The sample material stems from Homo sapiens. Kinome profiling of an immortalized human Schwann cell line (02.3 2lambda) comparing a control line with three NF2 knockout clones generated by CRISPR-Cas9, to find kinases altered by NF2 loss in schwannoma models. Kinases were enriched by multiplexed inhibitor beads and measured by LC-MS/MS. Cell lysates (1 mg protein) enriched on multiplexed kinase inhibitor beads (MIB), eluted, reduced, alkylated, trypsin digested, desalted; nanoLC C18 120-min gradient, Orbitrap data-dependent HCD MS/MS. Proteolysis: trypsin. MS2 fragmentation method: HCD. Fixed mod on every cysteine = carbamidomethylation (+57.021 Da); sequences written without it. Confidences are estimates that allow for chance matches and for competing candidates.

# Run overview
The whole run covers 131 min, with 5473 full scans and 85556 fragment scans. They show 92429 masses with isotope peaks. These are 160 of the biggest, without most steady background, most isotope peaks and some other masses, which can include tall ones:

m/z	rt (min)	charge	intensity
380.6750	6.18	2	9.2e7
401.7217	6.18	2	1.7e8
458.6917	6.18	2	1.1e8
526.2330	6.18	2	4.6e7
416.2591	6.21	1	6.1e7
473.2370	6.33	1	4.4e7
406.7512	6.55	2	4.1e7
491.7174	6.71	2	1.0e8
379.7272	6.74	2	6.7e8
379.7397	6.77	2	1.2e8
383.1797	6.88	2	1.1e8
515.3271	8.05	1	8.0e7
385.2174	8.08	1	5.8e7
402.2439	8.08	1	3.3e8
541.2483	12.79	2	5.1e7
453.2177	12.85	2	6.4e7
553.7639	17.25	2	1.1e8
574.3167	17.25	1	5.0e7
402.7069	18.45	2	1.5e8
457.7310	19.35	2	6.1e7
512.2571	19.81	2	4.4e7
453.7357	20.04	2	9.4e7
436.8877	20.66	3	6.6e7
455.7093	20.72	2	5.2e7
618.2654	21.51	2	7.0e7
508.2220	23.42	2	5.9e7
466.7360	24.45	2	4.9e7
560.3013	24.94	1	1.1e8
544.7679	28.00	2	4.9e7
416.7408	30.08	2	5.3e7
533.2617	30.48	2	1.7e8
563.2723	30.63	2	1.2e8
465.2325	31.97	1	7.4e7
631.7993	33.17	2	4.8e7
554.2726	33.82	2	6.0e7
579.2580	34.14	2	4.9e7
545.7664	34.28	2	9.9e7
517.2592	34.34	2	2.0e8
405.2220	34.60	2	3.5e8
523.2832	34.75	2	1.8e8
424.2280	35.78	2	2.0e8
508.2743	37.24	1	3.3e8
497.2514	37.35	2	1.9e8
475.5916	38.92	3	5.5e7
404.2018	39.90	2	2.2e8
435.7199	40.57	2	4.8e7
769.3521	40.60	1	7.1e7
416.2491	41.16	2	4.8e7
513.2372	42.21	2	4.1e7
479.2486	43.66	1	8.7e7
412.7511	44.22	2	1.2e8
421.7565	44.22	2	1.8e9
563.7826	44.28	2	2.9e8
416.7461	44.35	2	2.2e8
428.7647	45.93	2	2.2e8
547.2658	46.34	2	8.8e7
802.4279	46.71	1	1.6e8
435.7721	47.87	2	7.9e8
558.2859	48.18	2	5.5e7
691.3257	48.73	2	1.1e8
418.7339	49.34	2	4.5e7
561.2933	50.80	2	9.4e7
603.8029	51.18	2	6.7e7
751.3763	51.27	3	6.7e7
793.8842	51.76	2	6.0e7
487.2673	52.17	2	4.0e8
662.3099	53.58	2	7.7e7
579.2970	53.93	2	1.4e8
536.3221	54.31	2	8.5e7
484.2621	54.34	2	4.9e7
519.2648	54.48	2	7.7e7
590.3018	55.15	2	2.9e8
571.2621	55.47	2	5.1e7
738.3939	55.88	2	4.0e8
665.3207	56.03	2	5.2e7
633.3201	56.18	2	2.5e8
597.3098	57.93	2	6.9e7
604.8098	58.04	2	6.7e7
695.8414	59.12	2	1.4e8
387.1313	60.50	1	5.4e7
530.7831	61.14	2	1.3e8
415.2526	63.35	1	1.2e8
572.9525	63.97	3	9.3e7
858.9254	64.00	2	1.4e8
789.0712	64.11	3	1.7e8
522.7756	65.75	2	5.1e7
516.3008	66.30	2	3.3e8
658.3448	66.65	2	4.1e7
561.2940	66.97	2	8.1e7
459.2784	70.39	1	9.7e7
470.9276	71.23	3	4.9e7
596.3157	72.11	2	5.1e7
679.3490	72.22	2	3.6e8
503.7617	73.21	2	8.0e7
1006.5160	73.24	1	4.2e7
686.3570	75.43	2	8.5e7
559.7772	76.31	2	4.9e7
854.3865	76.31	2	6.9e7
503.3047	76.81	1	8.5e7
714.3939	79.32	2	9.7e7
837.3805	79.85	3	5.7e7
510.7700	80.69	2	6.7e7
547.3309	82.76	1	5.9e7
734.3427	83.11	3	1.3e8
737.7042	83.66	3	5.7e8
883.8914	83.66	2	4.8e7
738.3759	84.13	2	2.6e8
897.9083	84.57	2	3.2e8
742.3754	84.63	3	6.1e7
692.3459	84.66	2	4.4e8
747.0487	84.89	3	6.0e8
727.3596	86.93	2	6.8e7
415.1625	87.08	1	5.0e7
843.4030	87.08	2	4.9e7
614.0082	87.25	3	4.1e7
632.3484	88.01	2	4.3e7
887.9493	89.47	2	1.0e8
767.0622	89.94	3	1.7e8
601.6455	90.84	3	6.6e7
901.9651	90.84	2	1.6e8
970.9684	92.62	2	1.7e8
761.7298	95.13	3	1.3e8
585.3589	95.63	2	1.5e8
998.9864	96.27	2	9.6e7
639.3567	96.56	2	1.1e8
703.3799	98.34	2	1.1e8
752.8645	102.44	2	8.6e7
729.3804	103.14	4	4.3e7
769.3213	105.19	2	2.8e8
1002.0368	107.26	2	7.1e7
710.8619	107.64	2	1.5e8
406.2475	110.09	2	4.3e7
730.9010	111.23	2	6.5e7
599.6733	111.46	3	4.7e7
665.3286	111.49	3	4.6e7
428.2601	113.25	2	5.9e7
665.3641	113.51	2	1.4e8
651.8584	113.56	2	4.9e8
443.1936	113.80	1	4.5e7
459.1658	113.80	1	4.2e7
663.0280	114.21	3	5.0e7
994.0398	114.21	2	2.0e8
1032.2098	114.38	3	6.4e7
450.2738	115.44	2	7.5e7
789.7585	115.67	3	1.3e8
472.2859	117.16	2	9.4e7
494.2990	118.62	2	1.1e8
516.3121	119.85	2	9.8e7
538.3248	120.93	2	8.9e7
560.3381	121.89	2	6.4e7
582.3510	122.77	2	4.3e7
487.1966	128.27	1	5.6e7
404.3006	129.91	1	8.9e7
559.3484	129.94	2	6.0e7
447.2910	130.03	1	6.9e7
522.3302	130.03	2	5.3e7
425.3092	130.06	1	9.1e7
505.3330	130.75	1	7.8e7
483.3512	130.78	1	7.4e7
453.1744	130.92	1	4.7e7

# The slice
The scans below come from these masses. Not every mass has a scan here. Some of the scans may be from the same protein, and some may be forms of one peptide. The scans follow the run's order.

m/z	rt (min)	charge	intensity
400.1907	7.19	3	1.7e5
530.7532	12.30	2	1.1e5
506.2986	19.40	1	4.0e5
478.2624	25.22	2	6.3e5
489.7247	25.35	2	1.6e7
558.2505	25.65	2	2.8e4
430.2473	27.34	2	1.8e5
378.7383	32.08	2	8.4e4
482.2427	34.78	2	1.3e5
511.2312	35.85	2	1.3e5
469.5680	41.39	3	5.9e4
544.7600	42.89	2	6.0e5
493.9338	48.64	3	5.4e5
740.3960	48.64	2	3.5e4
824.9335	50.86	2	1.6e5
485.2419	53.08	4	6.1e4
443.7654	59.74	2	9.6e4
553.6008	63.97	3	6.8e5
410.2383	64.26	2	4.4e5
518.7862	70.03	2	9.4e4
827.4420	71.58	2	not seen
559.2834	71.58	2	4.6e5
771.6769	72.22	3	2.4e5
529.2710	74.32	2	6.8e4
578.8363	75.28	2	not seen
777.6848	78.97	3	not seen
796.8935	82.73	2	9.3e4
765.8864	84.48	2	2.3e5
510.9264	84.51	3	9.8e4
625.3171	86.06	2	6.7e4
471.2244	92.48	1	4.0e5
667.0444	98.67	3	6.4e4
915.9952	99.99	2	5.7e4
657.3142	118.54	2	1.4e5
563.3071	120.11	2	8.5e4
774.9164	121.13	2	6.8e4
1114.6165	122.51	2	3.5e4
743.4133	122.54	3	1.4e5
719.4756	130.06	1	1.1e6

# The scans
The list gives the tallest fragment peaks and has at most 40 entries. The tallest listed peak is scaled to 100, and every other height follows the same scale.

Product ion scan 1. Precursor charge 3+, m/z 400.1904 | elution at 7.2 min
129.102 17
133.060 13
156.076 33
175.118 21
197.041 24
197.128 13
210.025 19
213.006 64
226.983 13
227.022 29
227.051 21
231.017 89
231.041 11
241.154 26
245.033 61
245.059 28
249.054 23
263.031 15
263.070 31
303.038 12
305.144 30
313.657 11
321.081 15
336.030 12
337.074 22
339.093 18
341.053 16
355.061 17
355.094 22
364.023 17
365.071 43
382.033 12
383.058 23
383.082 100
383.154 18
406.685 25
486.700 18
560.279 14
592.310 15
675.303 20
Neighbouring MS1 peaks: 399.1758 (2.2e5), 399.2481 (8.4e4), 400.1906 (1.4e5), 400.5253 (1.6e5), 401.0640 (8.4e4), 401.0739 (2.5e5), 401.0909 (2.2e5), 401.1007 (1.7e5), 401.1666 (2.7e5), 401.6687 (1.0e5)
Suggested sequence: ILCHEQQDR
Match probability: 90%
Source protein: Serine/threonine-protein kinase 16 (STK16, O75716)
Peaks accounted for: 175.118 -> y1; 406.685 -> y6^2; 486.700 -> y7^2; 675.303 -> y5

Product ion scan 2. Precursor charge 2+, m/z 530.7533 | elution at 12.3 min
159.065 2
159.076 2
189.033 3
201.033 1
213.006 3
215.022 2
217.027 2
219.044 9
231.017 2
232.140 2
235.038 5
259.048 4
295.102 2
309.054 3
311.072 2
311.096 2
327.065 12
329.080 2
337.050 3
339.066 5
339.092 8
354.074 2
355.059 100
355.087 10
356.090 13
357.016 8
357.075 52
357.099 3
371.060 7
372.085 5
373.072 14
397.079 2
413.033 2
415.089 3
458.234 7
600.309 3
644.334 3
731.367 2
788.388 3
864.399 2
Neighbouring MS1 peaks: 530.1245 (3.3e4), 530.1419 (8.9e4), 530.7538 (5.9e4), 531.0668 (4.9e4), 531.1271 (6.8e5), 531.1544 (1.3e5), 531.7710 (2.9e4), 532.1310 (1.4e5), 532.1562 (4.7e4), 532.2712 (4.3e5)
Suggested sequence: TGNGSSVPEGR
Match probability: 90%
Source protein: Isoform 6 of Calcium/calmodulin-dependent protein kinase type II subunit gamma (CAMK2G, Q13555-6) (or a close relative)
Peaks accounted for: 159.076 -> b2; 232.140 -> y2; 458.234 -> y4; 644.334 -> y6; 731.367 -> y7; 788.388 -> y8

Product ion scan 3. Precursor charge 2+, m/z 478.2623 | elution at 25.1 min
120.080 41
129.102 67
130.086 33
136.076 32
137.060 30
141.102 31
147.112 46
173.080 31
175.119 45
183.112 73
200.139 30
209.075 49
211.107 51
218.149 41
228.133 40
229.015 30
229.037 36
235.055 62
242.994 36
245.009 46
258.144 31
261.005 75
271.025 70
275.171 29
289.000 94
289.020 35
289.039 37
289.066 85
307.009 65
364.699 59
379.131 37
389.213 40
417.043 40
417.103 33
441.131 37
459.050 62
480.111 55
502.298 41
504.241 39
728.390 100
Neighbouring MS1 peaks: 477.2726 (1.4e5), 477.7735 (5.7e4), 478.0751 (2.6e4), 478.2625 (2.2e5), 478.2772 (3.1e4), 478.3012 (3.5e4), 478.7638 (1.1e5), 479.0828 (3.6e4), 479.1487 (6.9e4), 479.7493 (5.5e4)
Suggested sequence: INPELNQK
Match probability: 99%
Source protein: Dual specificity mitogen-activated protein kinase kinase 3 (MAP2K3, P46734) (or a close relative)
Peaks accounted for: 129.102 -> y1-18; 130.086 -> y1-17; 147.112 -> y1; 200.139 -> a2; 211.107 -> b2-17; 228.133 -> b2; 258.144 -> y2-17; 275.171 -> y2; 364.699 -> y6^2; 389.213 -> y3; 502.298 -> y4; 728.390 -> y6

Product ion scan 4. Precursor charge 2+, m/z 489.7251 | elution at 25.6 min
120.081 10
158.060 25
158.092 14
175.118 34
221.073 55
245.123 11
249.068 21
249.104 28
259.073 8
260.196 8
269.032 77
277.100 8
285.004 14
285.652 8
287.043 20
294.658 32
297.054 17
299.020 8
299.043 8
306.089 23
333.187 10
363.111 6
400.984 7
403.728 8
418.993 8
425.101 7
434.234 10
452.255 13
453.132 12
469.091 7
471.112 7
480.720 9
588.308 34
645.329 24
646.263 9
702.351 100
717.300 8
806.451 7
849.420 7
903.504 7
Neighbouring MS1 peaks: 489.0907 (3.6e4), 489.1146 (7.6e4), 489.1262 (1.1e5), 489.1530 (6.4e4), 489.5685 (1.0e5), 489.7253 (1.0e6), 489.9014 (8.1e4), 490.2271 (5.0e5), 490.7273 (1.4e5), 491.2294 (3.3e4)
Suggested sequence: EISNSDGTR
Match probability: 40%
Peaks accounted for: 158.092 -> y1-17; 175.118 -> y1; 333.187 -> y3; 480.720 -> parent-18^2; 646.263 -> b6; 849.420 -> y8

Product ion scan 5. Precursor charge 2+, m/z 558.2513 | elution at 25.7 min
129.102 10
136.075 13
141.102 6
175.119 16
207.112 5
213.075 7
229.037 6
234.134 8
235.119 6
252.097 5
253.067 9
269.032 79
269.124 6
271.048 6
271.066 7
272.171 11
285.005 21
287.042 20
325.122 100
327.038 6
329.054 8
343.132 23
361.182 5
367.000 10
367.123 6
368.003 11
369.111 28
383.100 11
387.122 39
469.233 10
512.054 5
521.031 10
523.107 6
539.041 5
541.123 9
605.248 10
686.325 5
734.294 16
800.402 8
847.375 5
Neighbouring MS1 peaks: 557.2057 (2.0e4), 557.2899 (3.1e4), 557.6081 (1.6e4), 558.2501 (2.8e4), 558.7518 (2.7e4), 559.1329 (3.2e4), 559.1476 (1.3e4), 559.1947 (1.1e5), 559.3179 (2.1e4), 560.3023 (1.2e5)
Suggested sequence: NGPLEEDGER
Match probability: 90%
Source protein: Glycogen [starch] synthase, muscle (GYS1, P13807)
Peaks accounted for: 175.119 -> y1; 252.097 -> b3-17; 269.124 -> b3; 361.182 -> y3; 605.248 -> y5; 734.294 -> y6; 847.375 -> y7

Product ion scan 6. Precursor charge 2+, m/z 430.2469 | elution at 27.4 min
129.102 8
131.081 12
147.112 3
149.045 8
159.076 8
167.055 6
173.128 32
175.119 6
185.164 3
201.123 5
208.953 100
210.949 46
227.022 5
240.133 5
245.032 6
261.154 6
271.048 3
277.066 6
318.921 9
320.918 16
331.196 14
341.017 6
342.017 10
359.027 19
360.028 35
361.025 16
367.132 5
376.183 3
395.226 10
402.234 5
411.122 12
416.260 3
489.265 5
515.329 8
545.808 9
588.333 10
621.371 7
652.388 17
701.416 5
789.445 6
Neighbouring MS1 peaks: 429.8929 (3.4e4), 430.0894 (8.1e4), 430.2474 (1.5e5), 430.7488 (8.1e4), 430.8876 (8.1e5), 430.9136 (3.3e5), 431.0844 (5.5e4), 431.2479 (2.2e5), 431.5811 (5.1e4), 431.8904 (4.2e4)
Suggested sequence: GTVIIDNK
Match probability: 90%
Source protein: Serine/threonine-protein kinase 16 (STK16, O75716)
Peaks accounted for: 129.102 -> y1-18; 131.081 -> a2; 147.112 -> y1; 159.076 -> b2; 240.133 -> b3-18; 261.154 -> y2; 376.183 -> y3; 489.265 -> y4; 701.416 -> y6
Probable second peptide in the scan: TVSTLHHVLQR (3+), giving 175.119 -> y1; 201.123 -> b2; 416.260 -> y3; 515.329 -> y4; 652.388 -> y5; 789.445 -> y6

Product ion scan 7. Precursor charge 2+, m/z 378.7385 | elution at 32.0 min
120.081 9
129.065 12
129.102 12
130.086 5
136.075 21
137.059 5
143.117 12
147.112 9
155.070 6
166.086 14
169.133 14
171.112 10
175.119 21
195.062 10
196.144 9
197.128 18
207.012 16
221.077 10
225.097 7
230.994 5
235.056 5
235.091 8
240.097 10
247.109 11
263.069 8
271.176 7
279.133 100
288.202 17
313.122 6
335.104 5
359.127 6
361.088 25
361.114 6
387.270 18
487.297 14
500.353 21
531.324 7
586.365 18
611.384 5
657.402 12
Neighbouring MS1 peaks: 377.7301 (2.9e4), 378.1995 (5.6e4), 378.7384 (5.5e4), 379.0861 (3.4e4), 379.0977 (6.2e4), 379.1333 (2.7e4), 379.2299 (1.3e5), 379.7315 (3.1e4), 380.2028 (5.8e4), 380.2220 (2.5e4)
Suggested sequence: VAVAQLR
Match probability: 99%
Source protein: Plectin (PLEC, Q15149)
Peaks accounted for: 143.117 -> a2; 171.112 -> b2; 175.119 -> y1; 271.176 -> y2-17; 288.202 -> y2; 487.297 -> y4; 586.365 -> y5; 657.402 -> y6

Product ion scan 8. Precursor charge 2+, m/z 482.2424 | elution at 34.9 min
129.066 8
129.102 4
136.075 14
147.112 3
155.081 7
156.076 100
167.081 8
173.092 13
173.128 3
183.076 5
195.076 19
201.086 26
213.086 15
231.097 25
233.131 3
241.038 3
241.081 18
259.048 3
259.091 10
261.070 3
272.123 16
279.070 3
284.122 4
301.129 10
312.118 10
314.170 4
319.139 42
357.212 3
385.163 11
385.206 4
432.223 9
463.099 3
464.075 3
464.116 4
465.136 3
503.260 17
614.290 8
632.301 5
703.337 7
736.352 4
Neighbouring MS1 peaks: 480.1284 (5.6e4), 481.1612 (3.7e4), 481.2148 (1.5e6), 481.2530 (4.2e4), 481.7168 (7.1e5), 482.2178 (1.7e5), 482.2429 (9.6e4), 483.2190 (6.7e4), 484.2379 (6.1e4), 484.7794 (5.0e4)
Suggested sequence: VQMEELSK
Match probability: 90%
Source protein: Plectin (PLEC, Q15149)
Peaks accounted for: 129.102 -> y1-18; 147.112 -> y1; 736.352 -> y6

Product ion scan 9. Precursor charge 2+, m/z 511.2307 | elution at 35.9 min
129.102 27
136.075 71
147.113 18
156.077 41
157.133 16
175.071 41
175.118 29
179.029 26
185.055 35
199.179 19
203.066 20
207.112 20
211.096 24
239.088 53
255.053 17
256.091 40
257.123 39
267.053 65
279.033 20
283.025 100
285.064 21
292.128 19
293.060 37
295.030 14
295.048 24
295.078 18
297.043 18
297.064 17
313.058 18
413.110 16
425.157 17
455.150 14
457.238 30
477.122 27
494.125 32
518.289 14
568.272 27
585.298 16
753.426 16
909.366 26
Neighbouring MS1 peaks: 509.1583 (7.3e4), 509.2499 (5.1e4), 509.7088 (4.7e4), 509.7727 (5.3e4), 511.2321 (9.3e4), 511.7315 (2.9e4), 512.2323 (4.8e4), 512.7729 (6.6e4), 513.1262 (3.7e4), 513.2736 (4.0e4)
Suggested sequence: DSAYQSITH
Match probability: 99%
Source protein: Emerin (EMD, P50402)
Peaks accounted for: 136.075 -> imm(Y); 156.077 -> y1; 175.071 -> a2; 185.055 -> b2-18; 203.066 -> b2; 256.091 -> b3-18; 257.123 -> y2; 457.238 -> y4; 568.272 -> y5-17; 585.298 -> y5

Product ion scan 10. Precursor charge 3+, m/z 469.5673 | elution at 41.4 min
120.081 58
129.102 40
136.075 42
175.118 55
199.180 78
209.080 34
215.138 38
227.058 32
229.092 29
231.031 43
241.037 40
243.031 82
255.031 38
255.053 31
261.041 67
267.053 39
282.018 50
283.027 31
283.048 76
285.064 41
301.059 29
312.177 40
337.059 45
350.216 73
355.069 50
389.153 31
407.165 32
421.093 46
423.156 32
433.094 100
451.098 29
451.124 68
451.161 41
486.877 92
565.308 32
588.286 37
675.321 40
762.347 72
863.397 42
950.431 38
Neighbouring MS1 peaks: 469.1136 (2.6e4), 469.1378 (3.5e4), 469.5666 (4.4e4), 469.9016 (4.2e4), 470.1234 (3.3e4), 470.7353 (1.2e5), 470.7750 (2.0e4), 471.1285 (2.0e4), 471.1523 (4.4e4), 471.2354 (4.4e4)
Suggested sequence: ILETSTSSFEHR
Match probability: 99%
Source protein: Brefeldin A-inhibited guanine nucleotide-exchange protein 2 (ARFGEF2, Q9Y6D5)
Peaks accounted for: 120.081 -> imm(F); 175.118 -> y1; 199.180 -> a2; 312.177 -> y2; 588.286 -> y4; 675.321 -> y5; 762.347 -> y6; 863.397 -> y7; 950.431 -> y8

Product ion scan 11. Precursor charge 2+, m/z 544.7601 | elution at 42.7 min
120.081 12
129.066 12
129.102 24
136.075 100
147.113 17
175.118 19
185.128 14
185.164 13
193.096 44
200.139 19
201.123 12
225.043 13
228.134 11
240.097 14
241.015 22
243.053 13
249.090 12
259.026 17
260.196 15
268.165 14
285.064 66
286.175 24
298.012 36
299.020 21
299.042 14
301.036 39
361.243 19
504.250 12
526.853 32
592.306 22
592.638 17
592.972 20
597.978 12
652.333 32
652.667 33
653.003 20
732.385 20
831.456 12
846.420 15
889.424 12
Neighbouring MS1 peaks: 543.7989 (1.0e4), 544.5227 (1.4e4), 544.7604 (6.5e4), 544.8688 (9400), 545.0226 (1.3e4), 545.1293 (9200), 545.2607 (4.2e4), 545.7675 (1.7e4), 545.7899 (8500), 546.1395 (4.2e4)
Suggested sequence: QNLDHYNGK
Match probability: 55%
Source protein: Sickle tail protein homolog (KIAA1217, Q5T5P2), if the peptide is right
Peaks accounted for: 129.102 -> y1-18; 136.075 -> imm(Y); 147.113 -> y1; 846.420 -> y7

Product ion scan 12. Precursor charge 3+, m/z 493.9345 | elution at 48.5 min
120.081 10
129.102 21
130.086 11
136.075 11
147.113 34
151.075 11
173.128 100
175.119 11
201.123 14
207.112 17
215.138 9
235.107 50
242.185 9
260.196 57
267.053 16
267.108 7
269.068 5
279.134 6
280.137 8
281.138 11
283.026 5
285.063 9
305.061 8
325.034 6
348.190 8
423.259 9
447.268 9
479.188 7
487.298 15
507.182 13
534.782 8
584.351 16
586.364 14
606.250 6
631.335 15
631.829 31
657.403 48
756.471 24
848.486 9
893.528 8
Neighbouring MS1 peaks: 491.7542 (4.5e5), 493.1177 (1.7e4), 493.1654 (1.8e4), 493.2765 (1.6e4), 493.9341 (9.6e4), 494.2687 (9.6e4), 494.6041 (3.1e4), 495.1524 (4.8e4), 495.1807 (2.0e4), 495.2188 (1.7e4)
Against scan 7, this peptide measures about 723.32 Da heavier. The peaks in common include that scan's y1, y4, y5 and y6.
Suggested sequence: SLQEEHVAVAQLR
Match probability: 99%
Source protein: Plectin (PLEC, Q15149)
Peaks accounted for: 173.128 -> a2; 175.119 -> y1; 201.123 -> b2; 267.108 -> int. EH; 447.268 -> y8^2; 487.298 -> y4; 586.364 -> y5; 631.335 -> y11-18^2; 631.829 -> y11-17^2; 657.403 -> y6; 756.471 -> y7; 893.528 -> y8

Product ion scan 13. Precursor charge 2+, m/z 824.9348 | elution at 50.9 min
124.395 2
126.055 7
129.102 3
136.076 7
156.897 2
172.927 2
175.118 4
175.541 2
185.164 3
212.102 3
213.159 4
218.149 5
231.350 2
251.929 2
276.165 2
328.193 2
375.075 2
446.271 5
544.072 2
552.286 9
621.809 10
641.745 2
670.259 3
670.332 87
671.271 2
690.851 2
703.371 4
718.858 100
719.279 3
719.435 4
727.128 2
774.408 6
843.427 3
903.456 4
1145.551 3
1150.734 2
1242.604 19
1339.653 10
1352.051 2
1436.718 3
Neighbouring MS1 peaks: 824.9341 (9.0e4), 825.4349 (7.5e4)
Suggested sequence: LVPPPNQEAQEAVTR
Match probability: 99%
Source protein: Plectin (PLEC, Q15149)
Peaks accounted for: 175.118 -> y1; 185.164 -> a2; 212.102 -> int. PN; 213.159 -> b2; 276.165 -> y2; 446.271 -> y4; 621.809 -> y11^2; 670.332 -> y12^2; 703.371 -> y6; 718.858 -> y13^2; 774.408 -> y7; 903.456 -> y8; 1145.551 -> y10; 1242.604 -> y11; 1339.653 -> y12; 1436.718 -> y13

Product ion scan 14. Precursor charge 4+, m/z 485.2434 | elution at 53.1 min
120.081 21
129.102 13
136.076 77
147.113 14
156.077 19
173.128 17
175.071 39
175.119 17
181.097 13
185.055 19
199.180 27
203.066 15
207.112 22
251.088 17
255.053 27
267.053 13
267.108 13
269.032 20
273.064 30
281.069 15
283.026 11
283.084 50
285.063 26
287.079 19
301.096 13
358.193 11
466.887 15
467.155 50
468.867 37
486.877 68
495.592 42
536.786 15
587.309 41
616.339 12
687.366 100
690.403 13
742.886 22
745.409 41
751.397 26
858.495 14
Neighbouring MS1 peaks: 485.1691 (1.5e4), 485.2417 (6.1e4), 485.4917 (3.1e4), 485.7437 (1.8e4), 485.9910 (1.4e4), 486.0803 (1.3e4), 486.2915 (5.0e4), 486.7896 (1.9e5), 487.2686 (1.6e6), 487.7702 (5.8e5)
Suggested sequence: DSAYQSITHYRPVSASR
Match probability: 90%
Source protein: Emerin (EMD, P50402)
Peaks accounted for: 136.076 -> imm(Y); 175.071 -> a2; 175.119 -> y1; 185.055 -> b2-18; 203.066 -> b2; 358.193 -> y9^3; 536.786 -> y9^2; 587.309 -> y10^2; 616.339 -> y6; 687.366 -> y12^2; 742.886 -> y13-17^2; 751.397 -> y13^2

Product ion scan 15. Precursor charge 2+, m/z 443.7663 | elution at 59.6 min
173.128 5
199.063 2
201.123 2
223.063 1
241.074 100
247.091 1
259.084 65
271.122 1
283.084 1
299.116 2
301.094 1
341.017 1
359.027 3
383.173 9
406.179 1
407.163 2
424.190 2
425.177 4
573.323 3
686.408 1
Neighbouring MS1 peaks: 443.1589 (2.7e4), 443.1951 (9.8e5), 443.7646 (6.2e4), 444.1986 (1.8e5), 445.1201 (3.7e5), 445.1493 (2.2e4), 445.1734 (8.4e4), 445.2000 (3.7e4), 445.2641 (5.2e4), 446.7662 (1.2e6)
Suggested sequence: SLLPLSEK
Match probability: 45%
Source protein: Plectin (PLEC, Q15149), if the peptide is right
Peaks accounted for: 173.128 -> a2; 201.123 -> b2; 573.323 -> y5; 686.408 -> y6

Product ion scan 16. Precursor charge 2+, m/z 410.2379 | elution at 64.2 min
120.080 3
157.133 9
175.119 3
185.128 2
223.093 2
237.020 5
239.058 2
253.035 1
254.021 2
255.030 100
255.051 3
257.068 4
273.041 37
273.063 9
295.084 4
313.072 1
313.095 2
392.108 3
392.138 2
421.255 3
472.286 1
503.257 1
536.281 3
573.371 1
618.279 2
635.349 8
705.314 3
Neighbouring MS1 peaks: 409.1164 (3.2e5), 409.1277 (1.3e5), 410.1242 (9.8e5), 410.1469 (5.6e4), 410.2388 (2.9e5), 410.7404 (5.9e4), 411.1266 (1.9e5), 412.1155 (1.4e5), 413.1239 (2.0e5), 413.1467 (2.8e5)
Suggested sequence: AIVDFVR
Match probability: 70%
Source protein: Brefeldin A-inhibited guanine nucleotide-exchange protein 2 (ARFGEF2, Q9Y6D5) (or a close relative), if the peptide is right
Peaks accounted for: 120.080 -> imm(F); 157.133 -> a2; 175.119 -> y1; 185.128 -> b2; 421.255 -> y3; 536.281 -> y4; 635.349 -> y5

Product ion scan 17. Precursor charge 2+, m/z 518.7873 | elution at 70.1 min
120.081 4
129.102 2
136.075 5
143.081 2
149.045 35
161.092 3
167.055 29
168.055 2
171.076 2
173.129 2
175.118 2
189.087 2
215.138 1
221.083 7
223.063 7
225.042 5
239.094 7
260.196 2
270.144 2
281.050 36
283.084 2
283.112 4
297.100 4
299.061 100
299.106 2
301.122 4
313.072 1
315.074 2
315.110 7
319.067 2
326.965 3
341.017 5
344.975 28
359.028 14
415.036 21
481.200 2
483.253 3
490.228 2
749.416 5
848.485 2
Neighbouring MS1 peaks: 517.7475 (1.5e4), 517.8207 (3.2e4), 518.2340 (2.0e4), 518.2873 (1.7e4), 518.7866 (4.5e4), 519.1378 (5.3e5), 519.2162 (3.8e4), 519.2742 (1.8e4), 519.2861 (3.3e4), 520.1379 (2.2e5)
Suggested sequence: STVGVDFALK
Match probability: 90%
Source protein: Ras-related protein Rab-7L1 (RAB29, O14966)
Peaks accounted for: 120.081 -> imm(F); 129.102 -> y1-18; 161.092 -> a2; 171.076 -> b2-18; 189.087 -> b2; 260.196 -> y2; 270.144 -> b3-18; 749.416 -> y7; 848.485 -> y8

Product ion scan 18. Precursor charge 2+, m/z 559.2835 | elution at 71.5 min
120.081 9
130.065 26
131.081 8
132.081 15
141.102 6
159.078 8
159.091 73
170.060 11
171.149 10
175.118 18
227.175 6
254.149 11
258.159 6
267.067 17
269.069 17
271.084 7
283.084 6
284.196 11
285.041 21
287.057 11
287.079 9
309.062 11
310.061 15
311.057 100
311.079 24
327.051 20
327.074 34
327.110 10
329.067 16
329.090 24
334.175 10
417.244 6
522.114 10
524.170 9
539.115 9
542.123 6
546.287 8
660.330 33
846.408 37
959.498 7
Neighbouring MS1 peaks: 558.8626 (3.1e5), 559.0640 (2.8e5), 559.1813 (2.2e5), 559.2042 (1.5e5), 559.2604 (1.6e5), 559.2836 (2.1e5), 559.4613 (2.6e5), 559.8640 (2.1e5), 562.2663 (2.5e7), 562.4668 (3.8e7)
Suggested sequence: GTLWNEIER
Match probability: 99%
Source protein: Serine/threonine-protein kinase 16 (STK16, O75716)
Peaks accounted for: 131.081 -> a2; 159.078 -> b2; 159.091 -> imm(W); 175.118 -> y1; 254.149 -> b3-18; 417.244 -> y3; 546.287 -> y4; 660.330 -> y5; 846.408 -> y6; 959.498 -> y7

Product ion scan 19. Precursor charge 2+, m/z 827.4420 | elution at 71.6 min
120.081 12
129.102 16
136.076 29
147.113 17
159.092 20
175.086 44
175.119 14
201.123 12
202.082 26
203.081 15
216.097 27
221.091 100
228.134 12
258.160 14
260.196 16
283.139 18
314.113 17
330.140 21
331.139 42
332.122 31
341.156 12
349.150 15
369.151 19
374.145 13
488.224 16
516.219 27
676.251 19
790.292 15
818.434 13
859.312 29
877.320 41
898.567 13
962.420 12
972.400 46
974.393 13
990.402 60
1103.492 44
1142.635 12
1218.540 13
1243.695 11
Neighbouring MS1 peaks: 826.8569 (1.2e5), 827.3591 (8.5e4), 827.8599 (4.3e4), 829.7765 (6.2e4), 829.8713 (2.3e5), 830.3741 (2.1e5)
Suggested sequence: QGPQTDEGVQLQIIK
Match probability: 90%
Source protein: Brefeldin A-inhibited guanine nucleotide-exchange protein 2 (ARFGEF2, Q9Y6D5) (or a close relative)
Peaks accounted for: 129.102 -> y1-18; 147.113 -> y1; 260.196 -> y2; 283.139 -> b3; 818.434 -> parent-18^2; 898.567 -> y8; 1142.635 -> y10; 1243.695 -> y11

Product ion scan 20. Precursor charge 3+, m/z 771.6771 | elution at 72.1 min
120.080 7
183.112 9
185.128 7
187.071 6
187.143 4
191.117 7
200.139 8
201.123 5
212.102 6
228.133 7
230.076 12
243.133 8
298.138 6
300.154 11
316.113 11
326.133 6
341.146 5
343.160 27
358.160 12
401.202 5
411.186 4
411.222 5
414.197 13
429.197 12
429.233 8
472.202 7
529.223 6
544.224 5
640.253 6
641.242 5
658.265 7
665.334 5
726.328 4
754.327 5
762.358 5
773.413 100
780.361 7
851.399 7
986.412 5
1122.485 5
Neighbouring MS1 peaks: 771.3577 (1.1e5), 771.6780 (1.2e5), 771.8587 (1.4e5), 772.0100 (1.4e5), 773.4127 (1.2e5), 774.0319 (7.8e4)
Suggested sequence: AFPEHFTYEPNEADAAQGYR
Match probability: 60%
Source protein: Glycogen [starch] synthase, muscle (GYS1, P13807), if the peptide is right
Peaks accounted for: 120.080 -> imm(F); 191.117 -> a2; 665.334 -> y6; 762.358 -> y7-18; 780.361 -> y7; 851.399 -> y8; 1122.485 -> b9

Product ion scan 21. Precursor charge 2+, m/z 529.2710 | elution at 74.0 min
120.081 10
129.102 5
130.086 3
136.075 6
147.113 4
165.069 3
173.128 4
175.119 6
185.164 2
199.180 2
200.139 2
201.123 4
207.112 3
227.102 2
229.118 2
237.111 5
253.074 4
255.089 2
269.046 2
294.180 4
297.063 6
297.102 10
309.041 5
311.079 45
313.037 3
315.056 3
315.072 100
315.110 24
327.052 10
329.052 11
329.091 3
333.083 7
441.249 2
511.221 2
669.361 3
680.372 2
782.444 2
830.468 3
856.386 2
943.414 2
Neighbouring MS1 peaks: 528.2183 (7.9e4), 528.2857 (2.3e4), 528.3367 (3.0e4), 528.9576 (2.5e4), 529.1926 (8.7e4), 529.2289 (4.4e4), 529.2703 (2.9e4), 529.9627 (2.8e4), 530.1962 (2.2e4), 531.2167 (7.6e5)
Suggested sequence: M(+15.99)QIEVFFK
Match probability: 90%
Source protein: Brefeldin A-inhibited guanine nucleotide-exchange protein 2 (ARFGEF2, Q9Y6D5) (or a close relative)
Peaks accounted for: 120.081 -> imm(F); 129.102 -> y1-18; 130.086 -> y1-17; 147.113 -> y1; 294.180 -> y2; 441.249 -> y3; 669.361 -> y5; 782.444 -> y6

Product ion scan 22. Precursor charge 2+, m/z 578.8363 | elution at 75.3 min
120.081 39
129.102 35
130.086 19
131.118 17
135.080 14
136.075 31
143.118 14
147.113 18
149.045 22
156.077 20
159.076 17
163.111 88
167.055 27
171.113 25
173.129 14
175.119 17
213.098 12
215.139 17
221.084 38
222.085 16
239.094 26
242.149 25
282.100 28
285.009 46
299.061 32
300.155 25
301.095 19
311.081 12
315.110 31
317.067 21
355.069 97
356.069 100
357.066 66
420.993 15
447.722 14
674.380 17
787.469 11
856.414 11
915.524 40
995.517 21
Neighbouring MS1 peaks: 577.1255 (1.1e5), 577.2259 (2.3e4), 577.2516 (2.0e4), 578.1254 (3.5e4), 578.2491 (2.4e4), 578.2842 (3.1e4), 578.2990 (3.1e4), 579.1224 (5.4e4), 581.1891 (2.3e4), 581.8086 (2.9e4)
Suggested sequence: LQQLDILGTR
Match probability: 90%
Source protein: F-box/LRR-repeat protein 4 (FBXL4, Q9UKA2)
Peaks accounted for: 175.119 -> y1; 242.149 -> b2; 674.380 -> y6; 787.469 -> y7; 915.524 -> y8

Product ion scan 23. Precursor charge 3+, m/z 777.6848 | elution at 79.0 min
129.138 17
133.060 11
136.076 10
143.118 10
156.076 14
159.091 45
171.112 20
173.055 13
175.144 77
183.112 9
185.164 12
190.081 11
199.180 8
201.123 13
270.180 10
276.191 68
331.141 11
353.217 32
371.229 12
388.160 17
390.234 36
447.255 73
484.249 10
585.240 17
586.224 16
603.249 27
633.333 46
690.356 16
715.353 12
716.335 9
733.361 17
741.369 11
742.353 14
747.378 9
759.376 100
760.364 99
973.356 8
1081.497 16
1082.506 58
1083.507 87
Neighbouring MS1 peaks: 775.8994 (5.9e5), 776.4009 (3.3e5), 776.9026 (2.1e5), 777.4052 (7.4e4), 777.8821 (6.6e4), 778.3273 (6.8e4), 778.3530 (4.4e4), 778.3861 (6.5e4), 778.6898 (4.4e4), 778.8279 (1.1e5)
Suggested sequence: unidentified

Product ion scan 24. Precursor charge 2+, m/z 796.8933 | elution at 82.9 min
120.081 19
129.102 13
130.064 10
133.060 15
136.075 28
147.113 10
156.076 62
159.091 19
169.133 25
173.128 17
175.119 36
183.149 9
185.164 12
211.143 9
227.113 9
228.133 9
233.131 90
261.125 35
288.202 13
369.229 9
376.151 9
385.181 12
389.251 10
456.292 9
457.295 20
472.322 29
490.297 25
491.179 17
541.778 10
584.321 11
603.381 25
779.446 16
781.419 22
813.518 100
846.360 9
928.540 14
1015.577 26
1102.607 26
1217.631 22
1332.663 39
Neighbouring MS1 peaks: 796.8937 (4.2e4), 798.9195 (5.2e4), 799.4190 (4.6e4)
Suggested sequence: M(+15.99)LDDSSDPILTTIR
Match probability: 99%
Source protein: Glycogen [starch] synthase, muscle (GYS1, P13807)
Peaks accounted for: 175.119 -> y1; 183.149 -> int. PI-28; 211.143 -> int. PI; 233.131 -> a2; 261.125 -> b2; 288.202 -> y2; 376.151 -> b3; 389.251 -> y3; 490.297 -> y4; 491.179 -> b4; 603.381 -> y5; 813.518 -> y7; 928.540 -> y8; 1015.577 -> y9; 1102.607 -> y10; 1217.631 -> y11; 1332.663 -> y12

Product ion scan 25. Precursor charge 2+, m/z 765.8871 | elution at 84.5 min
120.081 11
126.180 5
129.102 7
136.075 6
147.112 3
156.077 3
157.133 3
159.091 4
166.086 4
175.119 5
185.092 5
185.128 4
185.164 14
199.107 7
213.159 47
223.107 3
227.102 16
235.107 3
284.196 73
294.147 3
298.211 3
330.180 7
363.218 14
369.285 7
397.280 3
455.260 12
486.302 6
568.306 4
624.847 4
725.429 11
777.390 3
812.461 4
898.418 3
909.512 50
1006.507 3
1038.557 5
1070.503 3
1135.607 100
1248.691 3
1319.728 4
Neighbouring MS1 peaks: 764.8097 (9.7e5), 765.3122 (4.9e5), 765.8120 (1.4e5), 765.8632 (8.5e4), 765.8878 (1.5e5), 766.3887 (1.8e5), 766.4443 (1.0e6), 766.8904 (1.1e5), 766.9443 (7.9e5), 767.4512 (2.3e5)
Suggested sequence: FSLLTASSSITEM(+15.99)K
Match probability: 90%
Source protein: Brefeldin A-inhibited guanine nucleotide-exchange protein 2 (ARFGEF2, Q9Y6D5)
Peaks accounted for: 120.081 -> imm(F); 129.102 -> y1-18; 147.112 -> y1; 235.107 -> b2; 294.147 -> y2; 330.180 -> b3-18; 898.418 -> y8; 1006.507 -> y10-64; 1070.503 -> y10
Probable second peptide in the scan: VLALPEPSPAAPTLR (2+), giving 175.119 -> y1; 213.159 -> b2; 284.196 -> b3; 397.280 -> b4; 486.302 -> y4; 725.429 -> y7; 812.461 -> y8; 909.512 -> y9; 1038.557 -> y10; 1135.607 -> y11; 1248.691 -> y12; 1319.728 -> y13

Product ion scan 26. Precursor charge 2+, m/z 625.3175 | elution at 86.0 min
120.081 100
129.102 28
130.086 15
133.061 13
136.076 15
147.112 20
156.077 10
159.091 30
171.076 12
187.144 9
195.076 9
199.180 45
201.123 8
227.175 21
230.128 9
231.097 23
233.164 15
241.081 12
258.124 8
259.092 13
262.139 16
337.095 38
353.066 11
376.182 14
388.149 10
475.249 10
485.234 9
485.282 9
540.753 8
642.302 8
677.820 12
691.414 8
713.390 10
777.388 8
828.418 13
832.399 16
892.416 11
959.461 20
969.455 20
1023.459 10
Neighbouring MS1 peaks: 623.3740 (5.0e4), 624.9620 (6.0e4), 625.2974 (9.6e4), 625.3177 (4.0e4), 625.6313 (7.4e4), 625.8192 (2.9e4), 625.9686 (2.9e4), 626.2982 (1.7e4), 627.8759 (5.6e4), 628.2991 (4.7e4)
Suggested sequence: LLMDLDINM(+15.99)R
Match probability: 90%
Source protein: Dual specificity mitogen-activated protein kinase kinase 3 (MAP2K3, P46734)
Peaks accounted for: 199.180 -> a2; 227.175 -> b2; 485.282 -> y4-64; 713.390 -> y6-64; 777.388 -> y6; 828.418 -> y7-64; 892.416 -> y7; 959.461 -> y8-64; 1023.459 -> y8

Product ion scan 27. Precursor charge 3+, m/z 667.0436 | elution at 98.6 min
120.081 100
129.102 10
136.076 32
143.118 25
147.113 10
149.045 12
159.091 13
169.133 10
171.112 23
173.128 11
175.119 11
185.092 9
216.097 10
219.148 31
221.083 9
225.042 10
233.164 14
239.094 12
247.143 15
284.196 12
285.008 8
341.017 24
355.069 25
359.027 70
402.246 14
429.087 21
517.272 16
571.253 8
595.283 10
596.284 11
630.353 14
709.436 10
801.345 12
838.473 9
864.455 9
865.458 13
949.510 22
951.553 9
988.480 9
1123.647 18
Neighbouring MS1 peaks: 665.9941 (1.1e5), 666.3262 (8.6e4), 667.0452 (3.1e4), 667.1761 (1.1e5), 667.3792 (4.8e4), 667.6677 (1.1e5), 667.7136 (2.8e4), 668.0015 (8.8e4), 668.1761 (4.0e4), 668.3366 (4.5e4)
Suggested sequence: VFTTVSQITAIEAQHLLK
Match probability: 90%
Source protein: Glycogen [starch] synthase, muscle (GYS1, P13807)
Peaks accounted for: 120.081 -> imm(F); 129.102 -> y1-18; 147.113 -> y1; 219.148 -> a2; 247.143 -> b2; 709.436 -> y6; 838.473 -> y7; 951.553 -> y8; 1123.647 -> y10

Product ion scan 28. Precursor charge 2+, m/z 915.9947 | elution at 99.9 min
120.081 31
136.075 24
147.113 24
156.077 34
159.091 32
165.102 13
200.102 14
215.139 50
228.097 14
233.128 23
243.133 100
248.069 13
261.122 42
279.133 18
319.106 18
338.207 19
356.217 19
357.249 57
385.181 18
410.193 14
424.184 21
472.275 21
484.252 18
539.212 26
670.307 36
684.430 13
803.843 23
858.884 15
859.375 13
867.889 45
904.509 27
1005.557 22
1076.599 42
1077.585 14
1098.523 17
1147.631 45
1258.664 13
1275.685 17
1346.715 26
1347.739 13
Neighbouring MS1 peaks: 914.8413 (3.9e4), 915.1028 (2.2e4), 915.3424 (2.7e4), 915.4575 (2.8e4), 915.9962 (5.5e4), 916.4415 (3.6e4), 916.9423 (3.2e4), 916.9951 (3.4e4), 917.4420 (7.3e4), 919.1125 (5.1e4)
Suggested sequence: ELLEAQAATGYVIDPIK
Match probability: 99%
Source protein: Plectin (PLEC, Q15149)
Peaks accounted for: 136.075 -> imm(Y); 147.113 -> y1; 200.102 -> int. AQ; 215.139 -> a2; 243.133 -> b2; 338.207 -> b3-18; 356.217 -> b3; 357.249 -> y3; 472.275 -> y4; 684.430 -> y6; 904.509 -> y8; 1005.557 -> y9; 1076.599 -> y10; 1147.631 -> y11; 1258.664 -> y12-17; 1275.685 -> y12; 1346.715 -> y13

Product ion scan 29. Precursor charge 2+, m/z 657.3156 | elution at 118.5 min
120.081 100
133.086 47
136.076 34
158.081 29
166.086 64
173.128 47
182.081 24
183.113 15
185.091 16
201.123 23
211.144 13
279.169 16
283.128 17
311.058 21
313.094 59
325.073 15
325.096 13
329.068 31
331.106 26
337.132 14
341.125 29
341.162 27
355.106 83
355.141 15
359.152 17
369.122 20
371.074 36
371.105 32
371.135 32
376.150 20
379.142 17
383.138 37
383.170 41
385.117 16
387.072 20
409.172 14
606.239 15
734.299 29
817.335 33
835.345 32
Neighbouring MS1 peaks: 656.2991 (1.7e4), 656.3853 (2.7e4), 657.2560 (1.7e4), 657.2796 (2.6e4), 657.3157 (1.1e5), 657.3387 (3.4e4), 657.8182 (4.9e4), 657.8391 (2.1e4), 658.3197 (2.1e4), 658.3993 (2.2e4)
Suggested sequence: DPYTEQTISLF
Match probability: 99%
Source protein: Plectin (PLEC, Q15149)
Peaks accounted for: 120.081 -> imm(F); 136.076 -> imm(Y); 166.086 -> y1; 185.091 -> a2; 279.169 -> y2; 376.150 -> b3; 606.239 -> b5; 734.299 -> b6; 817.335 -> b7-18; 835.345 -> b7

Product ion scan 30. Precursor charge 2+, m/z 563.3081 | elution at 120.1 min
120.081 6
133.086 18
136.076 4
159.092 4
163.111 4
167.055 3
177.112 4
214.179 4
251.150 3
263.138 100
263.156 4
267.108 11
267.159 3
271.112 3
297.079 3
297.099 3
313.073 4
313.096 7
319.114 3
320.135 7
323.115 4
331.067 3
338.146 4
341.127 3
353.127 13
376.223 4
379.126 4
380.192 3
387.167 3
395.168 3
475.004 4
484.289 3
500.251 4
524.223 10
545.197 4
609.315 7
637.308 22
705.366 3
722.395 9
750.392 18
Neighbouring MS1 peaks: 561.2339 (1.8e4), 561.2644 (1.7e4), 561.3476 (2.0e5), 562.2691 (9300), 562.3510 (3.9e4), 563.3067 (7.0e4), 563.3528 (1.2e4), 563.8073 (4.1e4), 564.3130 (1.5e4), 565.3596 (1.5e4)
Suggested sequence: HEAWLLLPF
Match probability: 99%
Source protein: Serine/threonine-protein kinase 16 (STK16, O75716)
Peaks accounted for: 120.081 -> imm(F); 159.092 -> imm(W); 263.138 -> y2; 267.108 -> b2; 320.135 -> b3-18; 338.146 -> b3; 376.223 -> y3; 387.167 -> int. EAW; 484.289 -> int. AWLL; 500.251 -> int. EAWL; 524.223 -> b4; 609.315 -> a5; 637.308 -> b5; 722.395 -> a6; 750.392 -> b6

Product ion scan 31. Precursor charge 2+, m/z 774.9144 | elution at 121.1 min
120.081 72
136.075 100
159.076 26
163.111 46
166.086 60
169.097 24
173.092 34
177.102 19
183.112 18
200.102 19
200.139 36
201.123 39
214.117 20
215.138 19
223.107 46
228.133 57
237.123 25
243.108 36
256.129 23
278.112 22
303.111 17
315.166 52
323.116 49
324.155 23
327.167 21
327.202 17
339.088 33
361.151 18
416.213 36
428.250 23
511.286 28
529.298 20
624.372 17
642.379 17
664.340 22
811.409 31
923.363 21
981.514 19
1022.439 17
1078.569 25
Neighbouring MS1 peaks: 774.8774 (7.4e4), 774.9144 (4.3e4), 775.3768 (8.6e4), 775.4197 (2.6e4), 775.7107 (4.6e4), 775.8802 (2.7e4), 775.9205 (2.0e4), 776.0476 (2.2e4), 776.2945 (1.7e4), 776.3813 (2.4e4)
Suggested sequence: ATTAALLLEAQAATGF
Match probability: 90%
Source protein: Plectin (PLEC, Q15149)
Peaks accounted for: 120.081 -> imm(F); 166.086 -> y1; 173.092 -> b2; 223.107 -> y2; 256.129 -> b3-18; 324.155 -> y3; 327.167 -> b4-18; 416.213 -> b5; 511.286 -> b6-18; 529.298 -> b6; 624.372 -> b7-18; 642.379 -> b7

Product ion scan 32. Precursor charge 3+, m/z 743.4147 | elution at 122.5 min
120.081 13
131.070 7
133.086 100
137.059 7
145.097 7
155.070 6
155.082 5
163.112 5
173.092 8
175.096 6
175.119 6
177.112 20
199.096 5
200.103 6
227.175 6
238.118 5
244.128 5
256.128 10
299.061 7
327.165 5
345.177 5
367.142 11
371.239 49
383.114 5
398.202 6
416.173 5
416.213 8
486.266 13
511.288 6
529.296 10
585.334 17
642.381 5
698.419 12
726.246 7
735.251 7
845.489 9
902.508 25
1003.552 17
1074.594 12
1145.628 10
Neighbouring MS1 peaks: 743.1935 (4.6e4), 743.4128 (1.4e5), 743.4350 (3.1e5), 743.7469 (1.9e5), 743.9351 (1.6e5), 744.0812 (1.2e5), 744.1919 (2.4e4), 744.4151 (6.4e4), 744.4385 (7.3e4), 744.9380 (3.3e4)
Against scan 31, this peptide measures about 679.41 Da heavier. Recurring here: that scan's b2, b5, b6 and b7. Moved by the same mass: scan 31's y1 to 845.489 (y7 here), y2 to 902.508 (y8 here), y3 to 1003.552 (y9 here).
Suggested sequence: ATTAALLLEAQAATGFLVDPVR
Match probability: 99%
Source protein: Plectin (PLEC, Q15149)
Peaks accounted for: 120.081 -> imm(F); 145.097 -> a2; 155.082 -> b2-18; 173.092 -> b2; 175.119 -> y1; 200.103 -> int. AQ; 227.175 -> int. LL; 244.128 -> int. TAA; 256.128 -> b3-18; 327.165 -> b4-18; 345.177 -> b4; 371.239 -> y3; 398.202 -> b5-18; 416.213 -> b5; 486.266 -> y4; 511.288 -> b6-18; 529.296 -> b6; 585.334 -> y5; 642.381 -> b7; 698.419 -> y6; 845.489 -> y7; 902.508 -> y8; 1003.552 -> y9; 1074.594 -> y10; 1145.628 -> y11

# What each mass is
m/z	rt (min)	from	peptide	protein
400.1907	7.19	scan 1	ILCHEQQDR	STK16
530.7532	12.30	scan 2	TGNGSSVPEGR	CAMK2G (or a close relative)
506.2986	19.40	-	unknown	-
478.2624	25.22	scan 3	INPELNQK	MAP2K3 (or a close relative)
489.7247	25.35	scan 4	EISNSDGTR (only a guess)	-
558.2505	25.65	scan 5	NGPLEEDGER	GYS1
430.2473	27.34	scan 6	GTVIIDNK	STK16
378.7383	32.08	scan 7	VAVAQLR	PLEC
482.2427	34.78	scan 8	VQMEELSK	PLEC
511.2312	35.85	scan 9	DSAYQSITH	EMD
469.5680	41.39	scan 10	ILETSTSSFEHR	ARFGEF2
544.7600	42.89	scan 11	QNLDHYNGK (uncertain)	KIAA1217, if the peptide is right
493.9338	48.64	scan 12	SLQEEHVAVAQLR	PLEC
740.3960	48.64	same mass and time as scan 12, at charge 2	SLQEEHVAVAQLR	PLEC
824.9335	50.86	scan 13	LVPPPNQEAQEAVTR	PLEC
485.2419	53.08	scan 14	DSAYQSITHYRPVSASR	EMD
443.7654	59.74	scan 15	SLLPLSEK (only a guess)	PLEC, if the peptide is right
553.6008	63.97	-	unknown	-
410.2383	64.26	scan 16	AIVDFVR (uncertain)	ARFGEF2 (or a close relative), if the peptide is right
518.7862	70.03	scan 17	STVGVDFALK	RAB29
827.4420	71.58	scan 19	QGPQTDEGVQLQIIK	ARFGEF2 (or a close relative)
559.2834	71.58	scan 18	GTLWNEIER	STK16
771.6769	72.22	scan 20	AFPEHFTYEPNEADAAQGYR (uncertain)	GYS1, if the peptide is right
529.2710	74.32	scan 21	M(+15.99)QIEVFFK	ARFGEF2 (or a close relative)
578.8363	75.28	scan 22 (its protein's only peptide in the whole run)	LQQLDILGTR	FBXL4 (rests on one peptide)
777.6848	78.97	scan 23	unknown	-
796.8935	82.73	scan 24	M(+15.99)LDDSSDPILTTIR	GYS1
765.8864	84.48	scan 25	FSLLTASSSITEM(+15.99)K	ARFGEF2
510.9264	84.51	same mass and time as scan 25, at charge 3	FSLLTASSSITEM(+15.99)K	ARFGEF2
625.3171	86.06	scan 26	LLMDLDINM(+15.99)R	MAP2K3
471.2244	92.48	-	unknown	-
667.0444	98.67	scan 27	VFTTVSQITAIEAQHLLK	GYS1
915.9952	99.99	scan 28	ELLEAQAATGYVIDPIK	PLEC
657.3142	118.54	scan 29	DPYTEQTISLF	PLEC
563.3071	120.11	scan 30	HEAWLLLPF	STK16
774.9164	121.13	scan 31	ATTAALLLEAQAATGF	PLEC
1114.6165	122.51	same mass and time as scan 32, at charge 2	ATTAALLLEAQAATGFLVDPVR	PLEC
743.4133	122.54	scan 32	ATTAALLLEAQAATGFLVDPVR	PLEC
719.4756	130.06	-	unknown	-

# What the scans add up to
- Scans 1, 6, 18 and 30: 4 peptides of Serine/threonine-protein kinase 16 (STK16, O75716). These scans cover residues 11-18, 51-59, 92-100 and 104-112 of its 305 residues.
- Scans 3 and 26: 2 peptides of Dual specificity mitogen-activated protein kinase kinase 3 (MAP2K3, P46734). These scans cover residues 107-116 and 236-243 of its 347 residues. 1 of the peptides could also come from a close relative.
- Scans 5, 24 and 27: 3 peptides of Glycogen [starch] synthase, muscle (GYS1, P13807). These scans cover residues 254-271, 448-461 and 665-674 of its 737 residues. Scan 20 may belong here too.
- Scans 7, 8, 12, 13, 28, 29, 31 and 32: 8 peptides of Plectin (PLEC, Q15149). These scans cover residues 994-1008, 1732-1744, 2372-2379, 3519-3540, 3910-3920 and 4102-4118 of its 4684 residues. Scan 15 may belong here too.
- Scans 9 and 14: 2 peptides of Emerin (EMD, P50402). These scans cover residues 158-174 of its 254 residues.
- Scans 10, 19, 21 and 25: 4 peptides of Brefeldin A-inhibited guanine nucleotide-exchange protein 2 (ARFGEF2, Q9Y6D5). These scans cover residues 127-141, 472-479, 485-496 and 951-964 of its 1785 residues. 2 of the peptides could also come from a close relative. Scan 16 may belong here too.